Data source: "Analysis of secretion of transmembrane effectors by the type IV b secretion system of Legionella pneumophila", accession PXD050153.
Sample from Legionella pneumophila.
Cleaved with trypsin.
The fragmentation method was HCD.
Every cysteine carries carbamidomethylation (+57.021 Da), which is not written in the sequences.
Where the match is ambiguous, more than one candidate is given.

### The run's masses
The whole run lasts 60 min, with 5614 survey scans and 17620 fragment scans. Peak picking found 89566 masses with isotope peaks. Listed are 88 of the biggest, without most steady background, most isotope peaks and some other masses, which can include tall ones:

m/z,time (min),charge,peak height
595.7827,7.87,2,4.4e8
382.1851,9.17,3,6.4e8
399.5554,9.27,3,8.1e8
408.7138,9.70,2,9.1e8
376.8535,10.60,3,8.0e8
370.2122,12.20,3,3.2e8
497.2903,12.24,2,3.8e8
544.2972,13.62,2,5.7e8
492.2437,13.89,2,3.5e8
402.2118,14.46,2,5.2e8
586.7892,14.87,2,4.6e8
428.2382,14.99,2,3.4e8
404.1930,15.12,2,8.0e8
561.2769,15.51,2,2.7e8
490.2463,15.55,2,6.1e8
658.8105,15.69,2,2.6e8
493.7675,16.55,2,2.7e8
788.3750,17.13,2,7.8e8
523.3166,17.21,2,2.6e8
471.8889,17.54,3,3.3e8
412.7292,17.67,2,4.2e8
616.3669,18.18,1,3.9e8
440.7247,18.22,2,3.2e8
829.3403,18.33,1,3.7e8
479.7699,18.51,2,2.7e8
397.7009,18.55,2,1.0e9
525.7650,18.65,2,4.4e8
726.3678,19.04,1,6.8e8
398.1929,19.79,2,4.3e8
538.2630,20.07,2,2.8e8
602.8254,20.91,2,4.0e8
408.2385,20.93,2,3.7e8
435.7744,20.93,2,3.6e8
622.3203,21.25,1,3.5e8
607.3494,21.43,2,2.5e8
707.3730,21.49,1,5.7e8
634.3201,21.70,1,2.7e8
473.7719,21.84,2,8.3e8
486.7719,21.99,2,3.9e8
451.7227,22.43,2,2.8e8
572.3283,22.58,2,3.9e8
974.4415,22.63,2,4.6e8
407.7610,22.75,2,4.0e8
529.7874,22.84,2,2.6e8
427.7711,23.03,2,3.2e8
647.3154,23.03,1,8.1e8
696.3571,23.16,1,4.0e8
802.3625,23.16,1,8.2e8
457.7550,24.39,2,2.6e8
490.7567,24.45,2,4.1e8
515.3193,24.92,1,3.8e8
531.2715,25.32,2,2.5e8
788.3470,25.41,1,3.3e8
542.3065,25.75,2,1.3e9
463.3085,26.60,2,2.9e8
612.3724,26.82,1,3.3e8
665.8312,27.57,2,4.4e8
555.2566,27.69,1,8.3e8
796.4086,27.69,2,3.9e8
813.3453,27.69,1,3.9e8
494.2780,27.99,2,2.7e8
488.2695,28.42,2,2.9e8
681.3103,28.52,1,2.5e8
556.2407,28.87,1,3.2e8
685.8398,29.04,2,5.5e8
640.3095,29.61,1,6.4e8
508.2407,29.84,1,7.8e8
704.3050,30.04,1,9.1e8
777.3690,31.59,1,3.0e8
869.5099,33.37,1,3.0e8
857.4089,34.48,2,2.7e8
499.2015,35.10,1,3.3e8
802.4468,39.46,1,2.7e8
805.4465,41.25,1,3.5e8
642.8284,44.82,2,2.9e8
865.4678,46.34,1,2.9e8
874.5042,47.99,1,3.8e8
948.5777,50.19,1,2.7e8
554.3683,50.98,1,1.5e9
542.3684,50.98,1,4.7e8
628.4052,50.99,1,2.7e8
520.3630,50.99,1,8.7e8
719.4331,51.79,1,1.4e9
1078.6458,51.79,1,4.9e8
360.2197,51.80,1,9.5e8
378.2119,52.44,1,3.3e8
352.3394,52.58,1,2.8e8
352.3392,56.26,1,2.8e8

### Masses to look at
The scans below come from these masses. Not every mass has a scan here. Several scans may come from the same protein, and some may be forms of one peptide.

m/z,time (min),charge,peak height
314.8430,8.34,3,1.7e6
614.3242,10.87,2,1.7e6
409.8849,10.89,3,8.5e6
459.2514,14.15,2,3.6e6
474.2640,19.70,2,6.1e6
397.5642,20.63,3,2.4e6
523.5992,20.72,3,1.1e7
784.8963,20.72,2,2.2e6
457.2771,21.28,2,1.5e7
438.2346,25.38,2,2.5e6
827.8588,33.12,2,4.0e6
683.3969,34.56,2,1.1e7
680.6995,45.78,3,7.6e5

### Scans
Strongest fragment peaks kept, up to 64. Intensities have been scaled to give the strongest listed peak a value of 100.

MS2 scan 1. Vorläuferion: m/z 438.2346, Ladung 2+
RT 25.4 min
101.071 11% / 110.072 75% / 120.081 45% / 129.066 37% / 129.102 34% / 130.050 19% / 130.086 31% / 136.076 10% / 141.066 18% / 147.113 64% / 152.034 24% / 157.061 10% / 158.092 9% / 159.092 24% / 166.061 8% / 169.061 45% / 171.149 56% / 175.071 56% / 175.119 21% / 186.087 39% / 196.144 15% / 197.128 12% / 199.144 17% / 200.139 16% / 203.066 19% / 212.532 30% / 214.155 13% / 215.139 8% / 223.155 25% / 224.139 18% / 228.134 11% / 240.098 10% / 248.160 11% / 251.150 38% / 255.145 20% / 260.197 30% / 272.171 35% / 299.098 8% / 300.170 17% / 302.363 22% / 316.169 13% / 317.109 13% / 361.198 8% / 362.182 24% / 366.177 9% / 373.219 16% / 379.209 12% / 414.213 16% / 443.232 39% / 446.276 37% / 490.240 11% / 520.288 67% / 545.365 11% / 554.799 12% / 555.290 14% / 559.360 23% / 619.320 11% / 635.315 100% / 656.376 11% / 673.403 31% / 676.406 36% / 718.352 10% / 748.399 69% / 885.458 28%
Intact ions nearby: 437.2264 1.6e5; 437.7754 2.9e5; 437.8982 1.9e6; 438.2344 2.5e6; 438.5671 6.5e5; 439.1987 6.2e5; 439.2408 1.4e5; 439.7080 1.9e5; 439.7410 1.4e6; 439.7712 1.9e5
What each peak is:
m/z 147.113: y1 +K
m/z 260.197: y2 +I
m/z 446.276: y3 +W
m/z 559.360: y4 +I
m/z 673.403: y5 +N
m/z 203.066: b2 +DS
m/z 317.109: b3 +N
m/z 129.102: y1-18
m/z 130.086: y1-17
m/z 656.376: y5-17
m/z 299.098: b3-18
m/z 175.071: a2
m/z 414.213: internal NIW
m/z 159.092: imm(W)
Best candidate: DSNIWIK
Confidence: 99%
Alternatives: none found
From: CDP-Glycerol:Poly(Glycerophosphate) glycerophosphotransferase (Q9RDZ2)

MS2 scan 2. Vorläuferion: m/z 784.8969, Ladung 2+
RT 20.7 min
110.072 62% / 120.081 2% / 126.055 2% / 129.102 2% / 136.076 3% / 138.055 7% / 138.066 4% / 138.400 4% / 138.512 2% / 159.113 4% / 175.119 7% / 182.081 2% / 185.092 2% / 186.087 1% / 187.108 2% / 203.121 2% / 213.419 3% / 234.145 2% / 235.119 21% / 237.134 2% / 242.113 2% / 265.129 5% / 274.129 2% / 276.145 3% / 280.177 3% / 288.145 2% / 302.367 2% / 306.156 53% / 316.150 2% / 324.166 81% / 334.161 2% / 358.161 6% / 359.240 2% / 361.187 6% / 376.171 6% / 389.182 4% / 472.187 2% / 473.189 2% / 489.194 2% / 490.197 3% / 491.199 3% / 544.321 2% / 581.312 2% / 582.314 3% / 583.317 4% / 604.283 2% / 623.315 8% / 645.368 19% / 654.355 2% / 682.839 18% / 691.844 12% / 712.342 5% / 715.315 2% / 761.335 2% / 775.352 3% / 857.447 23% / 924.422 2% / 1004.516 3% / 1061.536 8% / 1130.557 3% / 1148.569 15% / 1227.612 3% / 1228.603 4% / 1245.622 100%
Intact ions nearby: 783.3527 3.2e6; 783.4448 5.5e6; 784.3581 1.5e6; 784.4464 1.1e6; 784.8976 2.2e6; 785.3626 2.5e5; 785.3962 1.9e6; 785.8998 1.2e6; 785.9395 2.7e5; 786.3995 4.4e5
What each peak is:
m/z 175.119: y1 +R
m/z 359.240: y3 +AI
m/z 544.321: y5 +AN
m/z 645.368: y6 +T
m/z 857.447: y8 +PD
m/z 1004.516: y9 +F
m/z 1061.536: y10 +G
m/z 1148.569: y11 +S
m/z 1245.622: y12 +P
m/z 623.315: y12^2
m/z 691.844: y13^2 +H
m/z 187.108: b2 +SV
m/z 324.166: b3 +H
m/z 712.342: b7
m/z 924.422: b9 +PD
m/z 1130.557: y11-18
m/z 1227.612: y12-18
m/z 1228.603: y12-17
m/z 682.839: y13-18^2
m/z 306.156: b3-18
m/z 159.113: a2
m/z 185.092: internal PS
m/z 186.087: internal AN
m/z 235.119: internal HP
m/z 237.134: internal VH
m/z 242.113: internal PSG
m/z 389.182: internal PSGF
m/z 110.072: imm(H)
m/z 120.081: imm(F)
Best candidate: SVHPSGFPDTANAIR
Confidence: 99%
Alternatives: none found
From: CDP-Glycerol:Poly(Glycerophosphate) glycerophosphotransferase (Q9RDZ2)

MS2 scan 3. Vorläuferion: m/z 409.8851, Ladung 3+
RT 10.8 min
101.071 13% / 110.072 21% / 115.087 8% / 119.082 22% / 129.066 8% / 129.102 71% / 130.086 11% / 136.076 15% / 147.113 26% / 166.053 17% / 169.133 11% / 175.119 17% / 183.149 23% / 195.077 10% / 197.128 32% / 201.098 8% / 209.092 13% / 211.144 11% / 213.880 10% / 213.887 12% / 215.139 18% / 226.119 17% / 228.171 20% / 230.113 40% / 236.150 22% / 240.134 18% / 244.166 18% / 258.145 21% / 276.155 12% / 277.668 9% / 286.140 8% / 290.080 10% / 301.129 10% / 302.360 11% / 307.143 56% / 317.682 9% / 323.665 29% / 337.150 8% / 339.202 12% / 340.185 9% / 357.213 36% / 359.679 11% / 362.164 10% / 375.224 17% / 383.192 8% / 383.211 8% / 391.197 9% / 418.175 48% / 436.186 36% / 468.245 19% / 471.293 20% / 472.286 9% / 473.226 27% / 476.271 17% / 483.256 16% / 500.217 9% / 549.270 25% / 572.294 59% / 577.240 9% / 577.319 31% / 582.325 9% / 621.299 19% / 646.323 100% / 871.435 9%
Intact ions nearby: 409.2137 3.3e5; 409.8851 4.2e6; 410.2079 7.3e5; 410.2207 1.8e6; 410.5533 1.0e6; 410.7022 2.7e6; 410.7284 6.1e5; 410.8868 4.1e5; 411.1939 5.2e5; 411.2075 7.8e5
What each peak is:
m/z 147.113: y1 +K
m/z 307.143: y2 +C
m/z 436.186: y3 +E
m/z 549.270: y4 +I
m/z 646.323: y5 +P
m/z 323.665: y5^2
m/z 871.435: y7 +PQ
m/z 228.171: b2 +VK
m/z 357.213: b3 +E
m/z 582.325: b5 +PQ
m/z 129.102: y1-18
m/z 130.086: y1-17
m/z 418.175: y3-18
m/z 211.144: b2-17
m/z 339.202: b3-18
m/z 340.185: b3-17
m/z 468.245: internal QPIE
m/z 483.256: internal KEPQ
m/z 500.217: internal PIEC
m/z 101.071: imm(Q)
Best candidate: VKEPQPIECK
Confidence: 99%
Alternatives: none found
From: Alanine dehydrogenase (ald, A0A131MLB3)

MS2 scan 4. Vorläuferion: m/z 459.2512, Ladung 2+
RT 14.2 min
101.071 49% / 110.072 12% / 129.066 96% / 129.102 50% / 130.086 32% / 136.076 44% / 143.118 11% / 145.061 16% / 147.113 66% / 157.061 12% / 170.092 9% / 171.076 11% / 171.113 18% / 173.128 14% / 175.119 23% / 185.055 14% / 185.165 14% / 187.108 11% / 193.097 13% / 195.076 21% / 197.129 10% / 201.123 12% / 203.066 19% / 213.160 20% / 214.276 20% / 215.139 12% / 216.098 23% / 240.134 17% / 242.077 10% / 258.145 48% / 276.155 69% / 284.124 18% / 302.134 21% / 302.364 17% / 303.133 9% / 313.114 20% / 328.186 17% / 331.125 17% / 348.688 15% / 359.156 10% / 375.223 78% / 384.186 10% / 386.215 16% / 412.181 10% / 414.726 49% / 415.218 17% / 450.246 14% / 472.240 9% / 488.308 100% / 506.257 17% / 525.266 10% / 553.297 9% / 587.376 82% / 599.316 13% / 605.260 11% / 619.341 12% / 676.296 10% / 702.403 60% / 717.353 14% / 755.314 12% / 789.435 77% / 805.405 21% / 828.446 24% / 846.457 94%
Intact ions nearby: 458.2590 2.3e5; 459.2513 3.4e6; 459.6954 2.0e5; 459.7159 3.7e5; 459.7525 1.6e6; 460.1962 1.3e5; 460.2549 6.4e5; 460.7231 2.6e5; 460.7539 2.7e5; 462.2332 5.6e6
What each peak is:
m/z 147.113: y1 +K
m/z 276.155: y2 +E
m/z 375.223: y3 +V
m/z 488.308: y4 +L
m/z 587.376: y5 +V
m/z 702.403: y6 +D
m/z 789.435: y7 +S
m/z 846.457: y8 +G
m/z 129.066: b2 +AG
m/z 216.098: b3 +S
m/z 331.125: b4 +D
m/z 129.102: y1-18
m/z 130.086: y1-17
m/z 258.145: y2-18
m/z 386.215: y7-18^2
m/z 828.446: y8-18
m/z 414.726: y8-18^2
m/z 415.218: y8-17^2
m/z 313.114: b4-18
m/z 412.181: b5-18
m/z 525.266: b6-18
m/z 101.071: a2
m/z 450.246: parent-18^2
m/z 145.061: internal GS
m/z 185.055: internal SD-18
m/z 185.165: internal VL-28
m/z 203.066: internal SD
m/z 213.160: internal VL
m/z 284.124: internal SDV-18
m/z 302.134: internal SDV
m/z 328.186: internal DVL
m/z 359.156: internal GSDV
Best candidate: AGSDVLVEK
Confidence: 99%
Alternatives: none found
From: Alanine dehydrogenase (ald, A0A131MLB3)

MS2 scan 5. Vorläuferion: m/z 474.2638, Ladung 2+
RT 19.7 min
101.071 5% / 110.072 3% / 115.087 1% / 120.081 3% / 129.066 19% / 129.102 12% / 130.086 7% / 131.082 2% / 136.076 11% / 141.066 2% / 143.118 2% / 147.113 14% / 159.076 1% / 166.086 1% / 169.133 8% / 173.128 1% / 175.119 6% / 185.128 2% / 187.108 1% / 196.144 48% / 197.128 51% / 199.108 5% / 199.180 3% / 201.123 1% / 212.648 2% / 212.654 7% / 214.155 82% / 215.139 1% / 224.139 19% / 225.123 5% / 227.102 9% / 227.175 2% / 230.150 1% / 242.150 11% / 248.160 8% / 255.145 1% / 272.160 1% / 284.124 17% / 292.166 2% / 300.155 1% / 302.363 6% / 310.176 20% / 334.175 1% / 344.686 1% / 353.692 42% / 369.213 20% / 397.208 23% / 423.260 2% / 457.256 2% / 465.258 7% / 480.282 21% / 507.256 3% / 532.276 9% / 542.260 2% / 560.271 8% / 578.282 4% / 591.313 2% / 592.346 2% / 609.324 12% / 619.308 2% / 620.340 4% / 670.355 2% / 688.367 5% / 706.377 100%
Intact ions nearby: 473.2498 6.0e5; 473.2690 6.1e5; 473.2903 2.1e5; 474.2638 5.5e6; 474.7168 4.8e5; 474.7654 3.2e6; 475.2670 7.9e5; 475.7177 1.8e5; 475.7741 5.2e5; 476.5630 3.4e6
What each peak is:
m/z 147.113: y1 +K
m/z 310.176: y2 +Y
m/z 423.260: y3 +I
m/z 480.282: y4 +G
m/z 609.324: y5 +E
m/z 706.377: y6 +P
m/z 353.692: y6^2
m/z 242.150: b2 +QI
m/z 129.102: y1-18
m/z 130.086: y1-17
m/z 292.166: y2-18
m/z 591.313: y5-18
m/z 688.367: y6-18
m/z 344.686: y6-18^2
m/z 224.139: b2-18
m/z 225.123: b2-17
m/z 507.256: b5-18
m/z 620.340: b6-18
m/z 101.071: a1
m/z 214.155: a2
m/z 465.258: parent-18^2
m/z 199.108: internal PE-28
m/z 227.102: internal PE
m/z 284.124: internal PEG
m/z 300.155: internal EGI
m/z 334.175: internal GIY
m/z 397.208: internal IPEG
m/z 560.271: internal PEGIY
m/z 136.076: imm(Y)
Best candidate: QIPEGIYK
Confidence: 99%
Alternatives: none found
From: Lipoprotein (lssA, Q83XL0)

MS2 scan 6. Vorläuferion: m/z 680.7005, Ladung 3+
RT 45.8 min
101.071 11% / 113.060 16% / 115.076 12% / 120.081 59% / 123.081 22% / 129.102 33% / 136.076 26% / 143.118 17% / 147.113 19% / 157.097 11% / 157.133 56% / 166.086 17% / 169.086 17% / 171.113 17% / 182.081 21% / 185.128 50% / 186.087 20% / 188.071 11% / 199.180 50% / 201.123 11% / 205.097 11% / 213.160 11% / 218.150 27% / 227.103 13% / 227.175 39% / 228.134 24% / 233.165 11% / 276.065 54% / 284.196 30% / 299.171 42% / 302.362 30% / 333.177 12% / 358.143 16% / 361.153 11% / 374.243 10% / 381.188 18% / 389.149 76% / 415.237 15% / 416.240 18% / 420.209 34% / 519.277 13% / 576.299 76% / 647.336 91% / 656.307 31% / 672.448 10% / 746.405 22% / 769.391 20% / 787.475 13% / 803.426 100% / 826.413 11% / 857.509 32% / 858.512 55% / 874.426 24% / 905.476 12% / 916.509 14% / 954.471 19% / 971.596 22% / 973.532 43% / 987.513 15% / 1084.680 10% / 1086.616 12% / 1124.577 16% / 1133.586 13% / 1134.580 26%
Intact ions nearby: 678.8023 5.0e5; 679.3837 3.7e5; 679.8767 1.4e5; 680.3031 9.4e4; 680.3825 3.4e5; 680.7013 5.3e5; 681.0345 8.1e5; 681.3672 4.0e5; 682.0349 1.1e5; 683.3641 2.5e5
What each peak is:
m/z 147.113: y1 +K
m/z 218.150: y2 +A
m/z 333.177: y3 +D
m/z 420.209: y4 +S
m/z 519.277: y5 +V
m/z 576.299: y6 +G
m/z 647.336: y7 +A
m/z 746.405: y8 +V
m/z 803.426: y9 +G
m/z 916.509: y10 +L
m/z 973.532: y11 +G
m/z 1086.616: y12 +L
m/z 185.128: b2 +AI
m/z 299.171: b3 +N
m/z 656.307: b6 +PQ[+0.9840]M
m/z 769.391: b7 +I
m/z 826.413: b8 +G
m/z 954.471: b9 +Q
m/z 1124.577: b11 +LG
m/z 129.102: y1-18
m/z 201.123: y2-17
m/z 157.133: a2
m/z 143.118: internal IG-28
m/z 157.097: internal GV
m/z 171.113: internal IG
m/z 186.087: internal GQ
m/z 227.103: internal PQ[+0.9840]
m/z 228.134: internal IN
m/z 284.196: internal LGL
m/z 358.143: internal PQ[+0.9840]M
m/z 101.071: imm(Q)
Best candidate: AINPQ[+0.9840]MIGQLGLGVAGVSDAK
Confidence: 90%
Alternatives: none found
From: Outer membrane beta-barrel protein (JBK99_11505, A0A2S8CER9)

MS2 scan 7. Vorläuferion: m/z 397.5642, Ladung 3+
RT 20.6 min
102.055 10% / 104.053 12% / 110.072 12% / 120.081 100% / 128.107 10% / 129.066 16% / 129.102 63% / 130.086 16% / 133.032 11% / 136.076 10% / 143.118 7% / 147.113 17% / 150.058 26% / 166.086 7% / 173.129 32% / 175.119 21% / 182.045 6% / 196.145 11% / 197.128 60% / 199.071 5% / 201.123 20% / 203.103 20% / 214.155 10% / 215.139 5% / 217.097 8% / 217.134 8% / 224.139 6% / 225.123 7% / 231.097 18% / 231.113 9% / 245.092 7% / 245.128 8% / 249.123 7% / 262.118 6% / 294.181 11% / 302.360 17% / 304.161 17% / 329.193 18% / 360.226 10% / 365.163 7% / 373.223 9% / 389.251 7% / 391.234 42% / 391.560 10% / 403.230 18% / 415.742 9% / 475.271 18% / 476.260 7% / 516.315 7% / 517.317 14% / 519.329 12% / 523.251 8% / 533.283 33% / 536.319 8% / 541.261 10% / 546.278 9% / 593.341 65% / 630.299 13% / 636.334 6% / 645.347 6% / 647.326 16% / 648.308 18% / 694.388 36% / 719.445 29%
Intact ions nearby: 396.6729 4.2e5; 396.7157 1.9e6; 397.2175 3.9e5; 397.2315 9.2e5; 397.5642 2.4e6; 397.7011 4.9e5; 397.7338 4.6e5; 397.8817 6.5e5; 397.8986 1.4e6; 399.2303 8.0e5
What each peak is:
m/z 147.113: y1 +K
m/z 294.181: y2 +F
m/z 391.234: y3 +P
m/z 519.329: y4 +K
m/z 719.445: y6 +SL
m/z 360.226: y6^2
m/z 475.271: y8^2 +TE
m/z 129.102: y1-18
m/z 130.086: y1-17
m/z 373.223: y3-18
m/z 415.742: y7-18^2
m/z 224.139: b2-18
m/z 225.123: b2-17
m/z 541.261: b5-18
m/z 214.155: a2
m/z 391.560: parent-18^3
m/z 102.055: imm(E)
m/z 120.081: imm(F)
Best candidate: QITESLKPFK
Confidence: 99%
Alternatives: none found
From: Lipoprotein (lssA, Q83XL0)

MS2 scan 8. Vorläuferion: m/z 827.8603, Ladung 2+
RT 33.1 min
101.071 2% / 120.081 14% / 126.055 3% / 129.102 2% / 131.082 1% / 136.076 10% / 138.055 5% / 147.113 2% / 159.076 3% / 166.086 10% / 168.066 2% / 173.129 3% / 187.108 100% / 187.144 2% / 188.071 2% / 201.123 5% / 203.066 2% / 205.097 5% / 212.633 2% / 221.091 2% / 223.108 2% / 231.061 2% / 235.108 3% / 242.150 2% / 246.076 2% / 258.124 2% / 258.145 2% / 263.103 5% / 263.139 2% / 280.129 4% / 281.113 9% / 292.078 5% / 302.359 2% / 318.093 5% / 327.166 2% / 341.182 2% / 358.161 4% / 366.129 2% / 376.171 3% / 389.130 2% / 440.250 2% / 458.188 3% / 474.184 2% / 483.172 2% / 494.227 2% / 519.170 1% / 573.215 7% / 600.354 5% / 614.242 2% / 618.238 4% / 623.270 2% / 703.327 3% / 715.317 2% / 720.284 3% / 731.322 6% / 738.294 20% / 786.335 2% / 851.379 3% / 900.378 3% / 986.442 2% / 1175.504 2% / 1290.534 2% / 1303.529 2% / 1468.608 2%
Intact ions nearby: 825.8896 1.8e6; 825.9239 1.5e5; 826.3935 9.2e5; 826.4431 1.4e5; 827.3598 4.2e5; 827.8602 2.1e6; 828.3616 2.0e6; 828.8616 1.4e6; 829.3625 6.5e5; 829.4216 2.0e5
What each peak is:
m/z 147.113: y1 +K
m/z 494.227: y4 +DMT
m/z 623.270: y5 +E
m/z 786.335: y6 +Y
m/z 900.378: y7 +N
m/z 1175.504: y9 +FQ
m/z 1290.534: y10 +D
m/z 201.123: b2 +LS
m/z 129.102: y1-18
m/z 173.129: a2
m/z 101.071: imm(Q)
m/z 120.081: imm(F)
m/z 136.076: imm(Y)
Best candidate: LSYDFQNYEDMTK as its M+1 isotope
Confidence: 90%
Alternatives: none found
From: CDP-Glycerol:Poly(Glycerophosphate) glycerophosphotransferase (Q9RDZ2)

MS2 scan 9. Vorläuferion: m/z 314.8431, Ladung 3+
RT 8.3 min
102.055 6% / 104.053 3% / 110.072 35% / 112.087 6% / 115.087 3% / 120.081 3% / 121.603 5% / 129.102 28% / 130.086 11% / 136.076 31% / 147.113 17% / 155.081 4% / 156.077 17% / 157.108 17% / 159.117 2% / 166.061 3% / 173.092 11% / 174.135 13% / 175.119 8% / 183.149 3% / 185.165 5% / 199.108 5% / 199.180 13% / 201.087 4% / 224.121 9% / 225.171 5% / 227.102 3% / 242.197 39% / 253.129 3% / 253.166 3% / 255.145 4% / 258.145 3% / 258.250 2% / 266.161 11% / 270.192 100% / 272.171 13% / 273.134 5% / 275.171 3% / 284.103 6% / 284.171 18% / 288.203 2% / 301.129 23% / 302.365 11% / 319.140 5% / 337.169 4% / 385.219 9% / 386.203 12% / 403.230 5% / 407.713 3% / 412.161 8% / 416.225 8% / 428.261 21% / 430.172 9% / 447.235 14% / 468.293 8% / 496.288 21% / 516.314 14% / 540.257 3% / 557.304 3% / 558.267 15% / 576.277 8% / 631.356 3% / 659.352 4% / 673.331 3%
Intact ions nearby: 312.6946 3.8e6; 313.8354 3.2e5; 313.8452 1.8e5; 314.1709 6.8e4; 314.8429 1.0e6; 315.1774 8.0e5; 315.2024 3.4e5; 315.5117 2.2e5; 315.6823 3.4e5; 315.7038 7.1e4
What each peak is:
m/z 147.113: y1 +K
m/z 284.171: y2 +H
m/z 447.235: y3 +Y
m/z 224.121: y3^2
m/z 576.277: y4 +E
m/z 673.331: y5 +P
m/z 337.169: y5^2
m/z 270.192: b2 +RI
m/z 496.288: b4 +PE
m/z 659.352: b5 +Y
m/z 129.102: y1-18
m/z 130.086: y1-17
m/z 266.161: y2-18
m/z 558.267: y4-18
m/z 253.166: b2-17
m/z 175.119: b3-18^2
m/z 242.197: a2
m/z 468.293: a4
m/z 631.356: a5
m/z 199.108: internal PE-28
m/z 227.102: internal PE
m/z 273.134: internal YH-28
m/z 301.129: internal YH
m/z 412.161: internal EYH-18
m/z 430.172: internal EYH
m/z 102.055: imm(E)
m/z 110.072: imm(H)
m/z 112.087: imm(R-17)
m/z 136.076: imm(Y)
Best candidate: RIPEYHK
Confidence: 99%
Alternatives: none found
From: Phosphate transporter (pitA_2, A0A129CRU2)

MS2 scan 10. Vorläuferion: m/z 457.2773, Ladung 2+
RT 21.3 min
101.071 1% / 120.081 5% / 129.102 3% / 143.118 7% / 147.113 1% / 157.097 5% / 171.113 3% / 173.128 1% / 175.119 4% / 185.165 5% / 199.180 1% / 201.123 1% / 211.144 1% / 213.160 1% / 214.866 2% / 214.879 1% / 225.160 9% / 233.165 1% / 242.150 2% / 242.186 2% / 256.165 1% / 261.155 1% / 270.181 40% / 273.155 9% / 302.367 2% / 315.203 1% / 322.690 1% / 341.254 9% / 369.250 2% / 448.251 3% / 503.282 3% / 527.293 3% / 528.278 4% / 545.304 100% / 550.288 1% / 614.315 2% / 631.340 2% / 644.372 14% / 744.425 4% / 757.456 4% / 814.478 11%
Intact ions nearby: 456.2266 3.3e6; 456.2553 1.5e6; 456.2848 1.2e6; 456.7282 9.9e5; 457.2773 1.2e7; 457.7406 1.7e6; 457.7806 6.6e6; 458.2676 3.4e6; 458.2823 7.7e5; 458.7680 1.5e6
What each peak is:
m/z 175.119: y1 +R
m/z 448.251: y4 +SSV
m/z 545.304: y5 +P
m/z 273.155: y5^2
m/z 644.372: y6 +V
m/z 322.690: y6^2
m/z 757.456: y7 +L
m/z 814.478: y8 +G
m/z 157.097: b2 +VG
m/z 270.181: b3 +L
m/z 369.250: b4 +V
m/z 527.293: y5-18
m/z 528.278: y5-17
m/z 129.102: a2
m/z 242.186: a3
m/z 341.254: a4
m/z 143.118: internal GL-28
m/z 171.113: internal GL
m/z 185.165: internal LV-28
m/z 213.160: internal LV
Best candidate: VGLVPSSVR
Confidence: 99%
Alternatives: none found
From: Alanine dehydrogenase (ald, A0A131MLB3)

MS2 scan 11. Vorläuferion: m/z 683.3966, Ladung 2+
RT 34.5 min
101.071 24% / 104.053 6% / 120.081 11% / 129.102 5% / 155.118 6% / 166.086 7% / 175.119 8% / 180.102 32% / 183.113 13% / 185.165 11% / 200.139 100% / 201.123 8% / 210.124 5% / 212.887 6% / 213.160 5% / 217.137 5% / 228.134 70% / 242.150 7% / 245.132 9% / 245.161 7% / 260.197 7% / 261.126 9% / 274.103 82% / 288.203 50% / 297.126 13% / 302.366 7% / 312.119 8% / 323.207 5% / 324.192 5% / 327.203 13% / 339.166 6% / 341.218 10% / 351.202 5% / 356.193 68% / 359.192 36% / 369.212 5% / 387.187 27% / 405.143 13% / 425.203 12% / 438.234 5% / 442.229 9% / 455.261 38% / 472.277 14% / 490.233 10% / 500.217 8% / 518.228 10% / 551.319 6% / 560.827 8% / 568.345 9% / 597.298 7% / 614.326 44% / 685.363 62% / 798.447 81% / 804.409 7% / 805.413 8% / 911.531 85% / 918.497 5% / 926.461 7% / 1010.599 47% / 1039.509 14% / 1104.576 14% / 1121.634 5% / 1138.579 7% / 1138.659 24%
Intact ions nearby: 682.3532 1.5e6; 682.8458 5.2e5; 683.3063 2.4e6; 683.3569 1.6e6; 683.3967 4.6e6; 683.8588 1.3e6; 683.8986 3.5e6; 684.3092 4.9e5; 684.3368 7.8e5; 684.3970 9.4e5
What each peak is:
m/z 175.119: y1 +R
m/z 288.203: y2 +L
m/z 614.326: y5 +PND
m/z 685.363: y6 +A
m/z 798.447: y7 +I
m/z 911.531: y8 +I
m/z 1010.599: y9 +V
m/z 1138.659: y10 +Q
m/z 228.134: b2 +NI
m/z 356.193: b3 +Q
m/z 455.261: b4 +V
m/z 568.345: b5 +I
m/z 597.298: y5-17
m/z 1121.634: y10-17
m/z 560.827: y10-18^2
m/z 210.124: b2-18
m/z 339.166: b3-17
m/z 438.234: b4-17
m/z 551.319: b5-17
m/z 200.139: a2
m/z 185.165: internal VI-28
m/z 213.160: internal VI
m/z 242.150: internal IQ
m/z 341.218: internal IQV
m/z 101.071: imm(Q)
Best candidate: NIQVIIAPNDLR
Confidence: 99%
Alternatives: none found
From: Lipoprotein (lssA, Q83XL0)

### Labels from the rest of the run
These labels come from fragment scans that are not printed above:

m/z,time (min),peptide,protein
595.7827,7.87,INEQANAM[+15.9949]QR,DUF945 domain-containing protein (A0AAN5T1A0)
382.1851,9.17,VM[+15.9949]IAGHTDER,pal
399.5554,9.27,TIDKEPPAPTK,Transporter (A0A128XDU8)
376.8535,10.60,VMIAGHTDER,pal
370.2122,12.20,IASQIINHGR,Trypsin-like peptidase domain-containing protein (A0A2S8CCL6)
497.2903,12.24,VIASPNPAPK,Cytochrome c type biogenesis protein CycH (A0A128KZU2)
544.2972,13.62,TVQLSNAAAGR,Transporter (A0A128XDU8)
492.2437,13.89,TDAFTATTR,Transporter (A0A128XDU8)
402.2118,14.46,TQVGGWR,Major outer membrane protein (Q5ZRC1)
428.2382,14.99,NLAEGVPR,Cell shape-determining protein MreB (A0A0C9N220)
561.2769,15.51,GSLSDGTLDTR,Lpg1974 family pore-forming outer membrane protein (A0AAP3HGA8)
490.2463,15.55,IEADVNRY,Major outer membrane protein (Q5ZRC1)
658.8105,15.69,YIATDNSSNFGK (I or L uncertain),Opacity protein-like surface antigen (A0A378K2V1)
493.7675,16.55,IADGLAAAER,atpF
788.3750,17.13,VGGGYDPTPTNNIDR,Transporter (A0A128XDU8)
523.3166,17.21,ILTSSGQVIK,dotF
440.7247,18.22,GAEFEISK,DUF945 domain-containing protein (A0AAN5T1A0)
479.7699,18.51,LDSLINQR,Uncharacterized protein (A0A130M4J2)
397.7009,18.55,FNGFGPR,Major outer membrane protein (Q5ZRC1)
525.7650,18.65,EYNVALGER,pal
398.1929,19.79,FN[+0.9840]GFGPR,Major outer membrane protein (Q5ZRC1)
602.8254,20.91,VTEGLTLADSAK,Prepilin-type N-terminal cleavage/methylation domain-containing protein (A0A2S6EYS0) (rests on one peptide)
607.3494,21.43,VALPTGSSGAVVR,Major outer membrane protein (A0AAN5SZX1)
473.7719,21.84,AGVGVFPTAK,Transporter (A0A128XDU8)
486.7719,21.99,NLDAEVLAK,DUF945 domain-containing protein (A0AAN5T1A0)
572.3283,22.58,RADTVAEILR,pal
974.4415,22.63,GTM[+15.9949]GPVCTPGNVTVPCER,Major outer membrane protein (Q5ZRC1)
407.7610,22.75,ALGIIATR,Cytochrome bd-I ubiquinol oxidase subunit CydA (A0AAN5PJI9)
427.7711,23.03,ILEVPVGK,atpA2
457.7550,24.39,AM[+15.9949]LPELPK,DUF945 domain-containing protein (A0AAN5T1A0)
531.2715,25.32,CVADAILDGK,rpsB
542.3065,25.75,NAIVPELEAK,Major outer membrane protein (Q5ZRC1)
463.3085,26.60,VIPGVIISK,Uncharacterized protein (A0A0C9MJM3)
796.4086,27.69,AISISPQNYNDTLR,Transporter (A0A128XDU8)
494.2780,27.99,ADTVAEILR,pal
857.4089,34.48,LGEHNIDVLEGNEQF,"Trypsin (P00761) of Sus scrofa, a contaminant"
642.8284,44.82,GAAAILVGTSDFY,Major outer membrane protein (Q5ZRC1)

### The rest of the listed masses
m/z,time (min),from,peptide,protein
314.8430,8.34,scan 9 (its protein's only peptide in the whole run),RIPEYHK,Phosphate transporter (A0A129CRU2) (rests on one peptide)
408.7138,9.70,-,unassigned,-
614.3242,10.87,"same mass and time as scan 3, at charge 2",VKEPQPIECK,ald
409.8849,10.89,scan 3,VKEPQPIECK,ald
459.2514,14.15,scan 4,AGSDVLVEK,ald
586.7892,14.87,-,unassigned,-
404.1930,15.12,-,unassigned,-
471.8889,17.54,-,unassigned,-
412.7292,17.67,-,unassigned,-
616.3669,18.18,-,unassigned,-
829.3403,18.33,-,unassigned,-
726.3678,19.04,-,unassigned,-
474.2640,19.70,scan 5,QIPEGIYK,lssA
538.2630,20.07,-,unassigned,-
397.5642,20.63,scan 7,QITESLKPFK,lssA
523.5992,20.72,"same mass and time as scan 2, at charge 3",SVHPSGFPDTANAIR,CDP-Glycerol:Poly(Glycerophosphate) glycerophosphotransferase (Q9RDZ2)
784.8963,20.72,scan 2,SVHPSGFPDTANAIR,CDP-Glycerol:Poly(Glycerophosphate) glycerophosphotransferase (Q9RDZ2)
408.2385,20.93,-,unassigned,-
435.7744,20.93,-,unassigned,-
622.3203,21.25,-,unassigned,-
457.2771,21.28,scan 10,VGLVPSSVR,ald
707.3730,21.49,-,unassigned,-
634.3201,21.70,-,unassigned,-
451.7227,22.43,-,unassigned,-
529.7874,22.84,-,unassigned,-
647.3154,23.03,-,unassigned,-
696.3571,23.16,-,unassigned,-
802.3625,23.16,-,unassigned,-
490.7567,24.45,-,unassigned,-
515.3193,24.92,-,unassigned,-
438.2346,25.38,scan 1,DSNIWIK,CDP-Glycerol:Poly(Glycerophosphate) glycerophosphotransferase (Q9RDZ2)
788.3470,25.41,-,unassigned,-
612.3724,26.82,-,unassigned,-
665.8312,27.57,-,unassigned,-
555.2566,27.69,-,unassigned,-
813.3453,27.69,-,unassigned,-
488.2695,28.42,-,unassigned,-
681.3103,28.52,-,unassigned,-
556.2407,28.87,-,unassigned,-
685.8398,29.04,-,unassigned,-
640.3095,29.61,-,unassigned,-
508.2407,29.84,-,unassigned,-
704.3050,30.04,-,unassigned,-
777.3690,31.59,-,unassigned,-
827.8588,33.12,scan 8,LSYDFQNYEDMTK as its M+1 isotope,CDP-Glycerol:Poly(Glycerophosphate) glycerophosphotransferase (Q9RDZ2)
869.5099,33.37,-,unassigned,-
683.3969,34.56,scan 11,NIQVIIAPNDLR,lssA
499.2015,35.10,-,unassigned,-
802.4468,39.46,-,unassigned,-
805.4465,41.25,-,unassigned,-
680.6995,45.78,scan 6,AINPQ[+0.9840]MIGQLGLGVAGVSDAK,Outer membrane beta-barrel protein (A0A2S8CER9)
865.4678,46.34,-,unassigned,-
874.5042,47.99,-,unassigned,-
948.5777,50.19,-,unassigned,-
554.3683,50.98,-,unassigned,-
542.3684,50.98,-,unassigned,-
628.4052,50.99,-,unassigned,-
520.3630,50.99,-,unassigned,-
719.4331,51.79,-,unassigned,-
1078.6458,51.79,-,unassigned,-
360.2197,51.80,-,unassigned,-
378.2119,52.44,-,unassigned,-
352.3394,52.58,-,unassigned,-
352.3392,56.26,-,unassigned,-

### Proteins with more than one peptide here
- Scans 1, 2 and 8: 3 peptides of CDP-Glycerol:Poly(Glycerophosphate) glycerophosphotransferase (Q9RDZ2). These scans cover residues 177-183, 348-360 and 376-390 of its 505 residues.
- Scans 3, 4 and 10: 3 peptides of Alanine dehydrogenase (ald, A0A131MLB3). These scans cover residues 16-24, 29-37 and 74-83 of its 373 residues.
- Scans 5, 7 and 11: 3 peptides of Lipoprotein (lssA, Q83XL0). These scans cover residues 117-124, 196-207 and 228-237 of its 243 residues.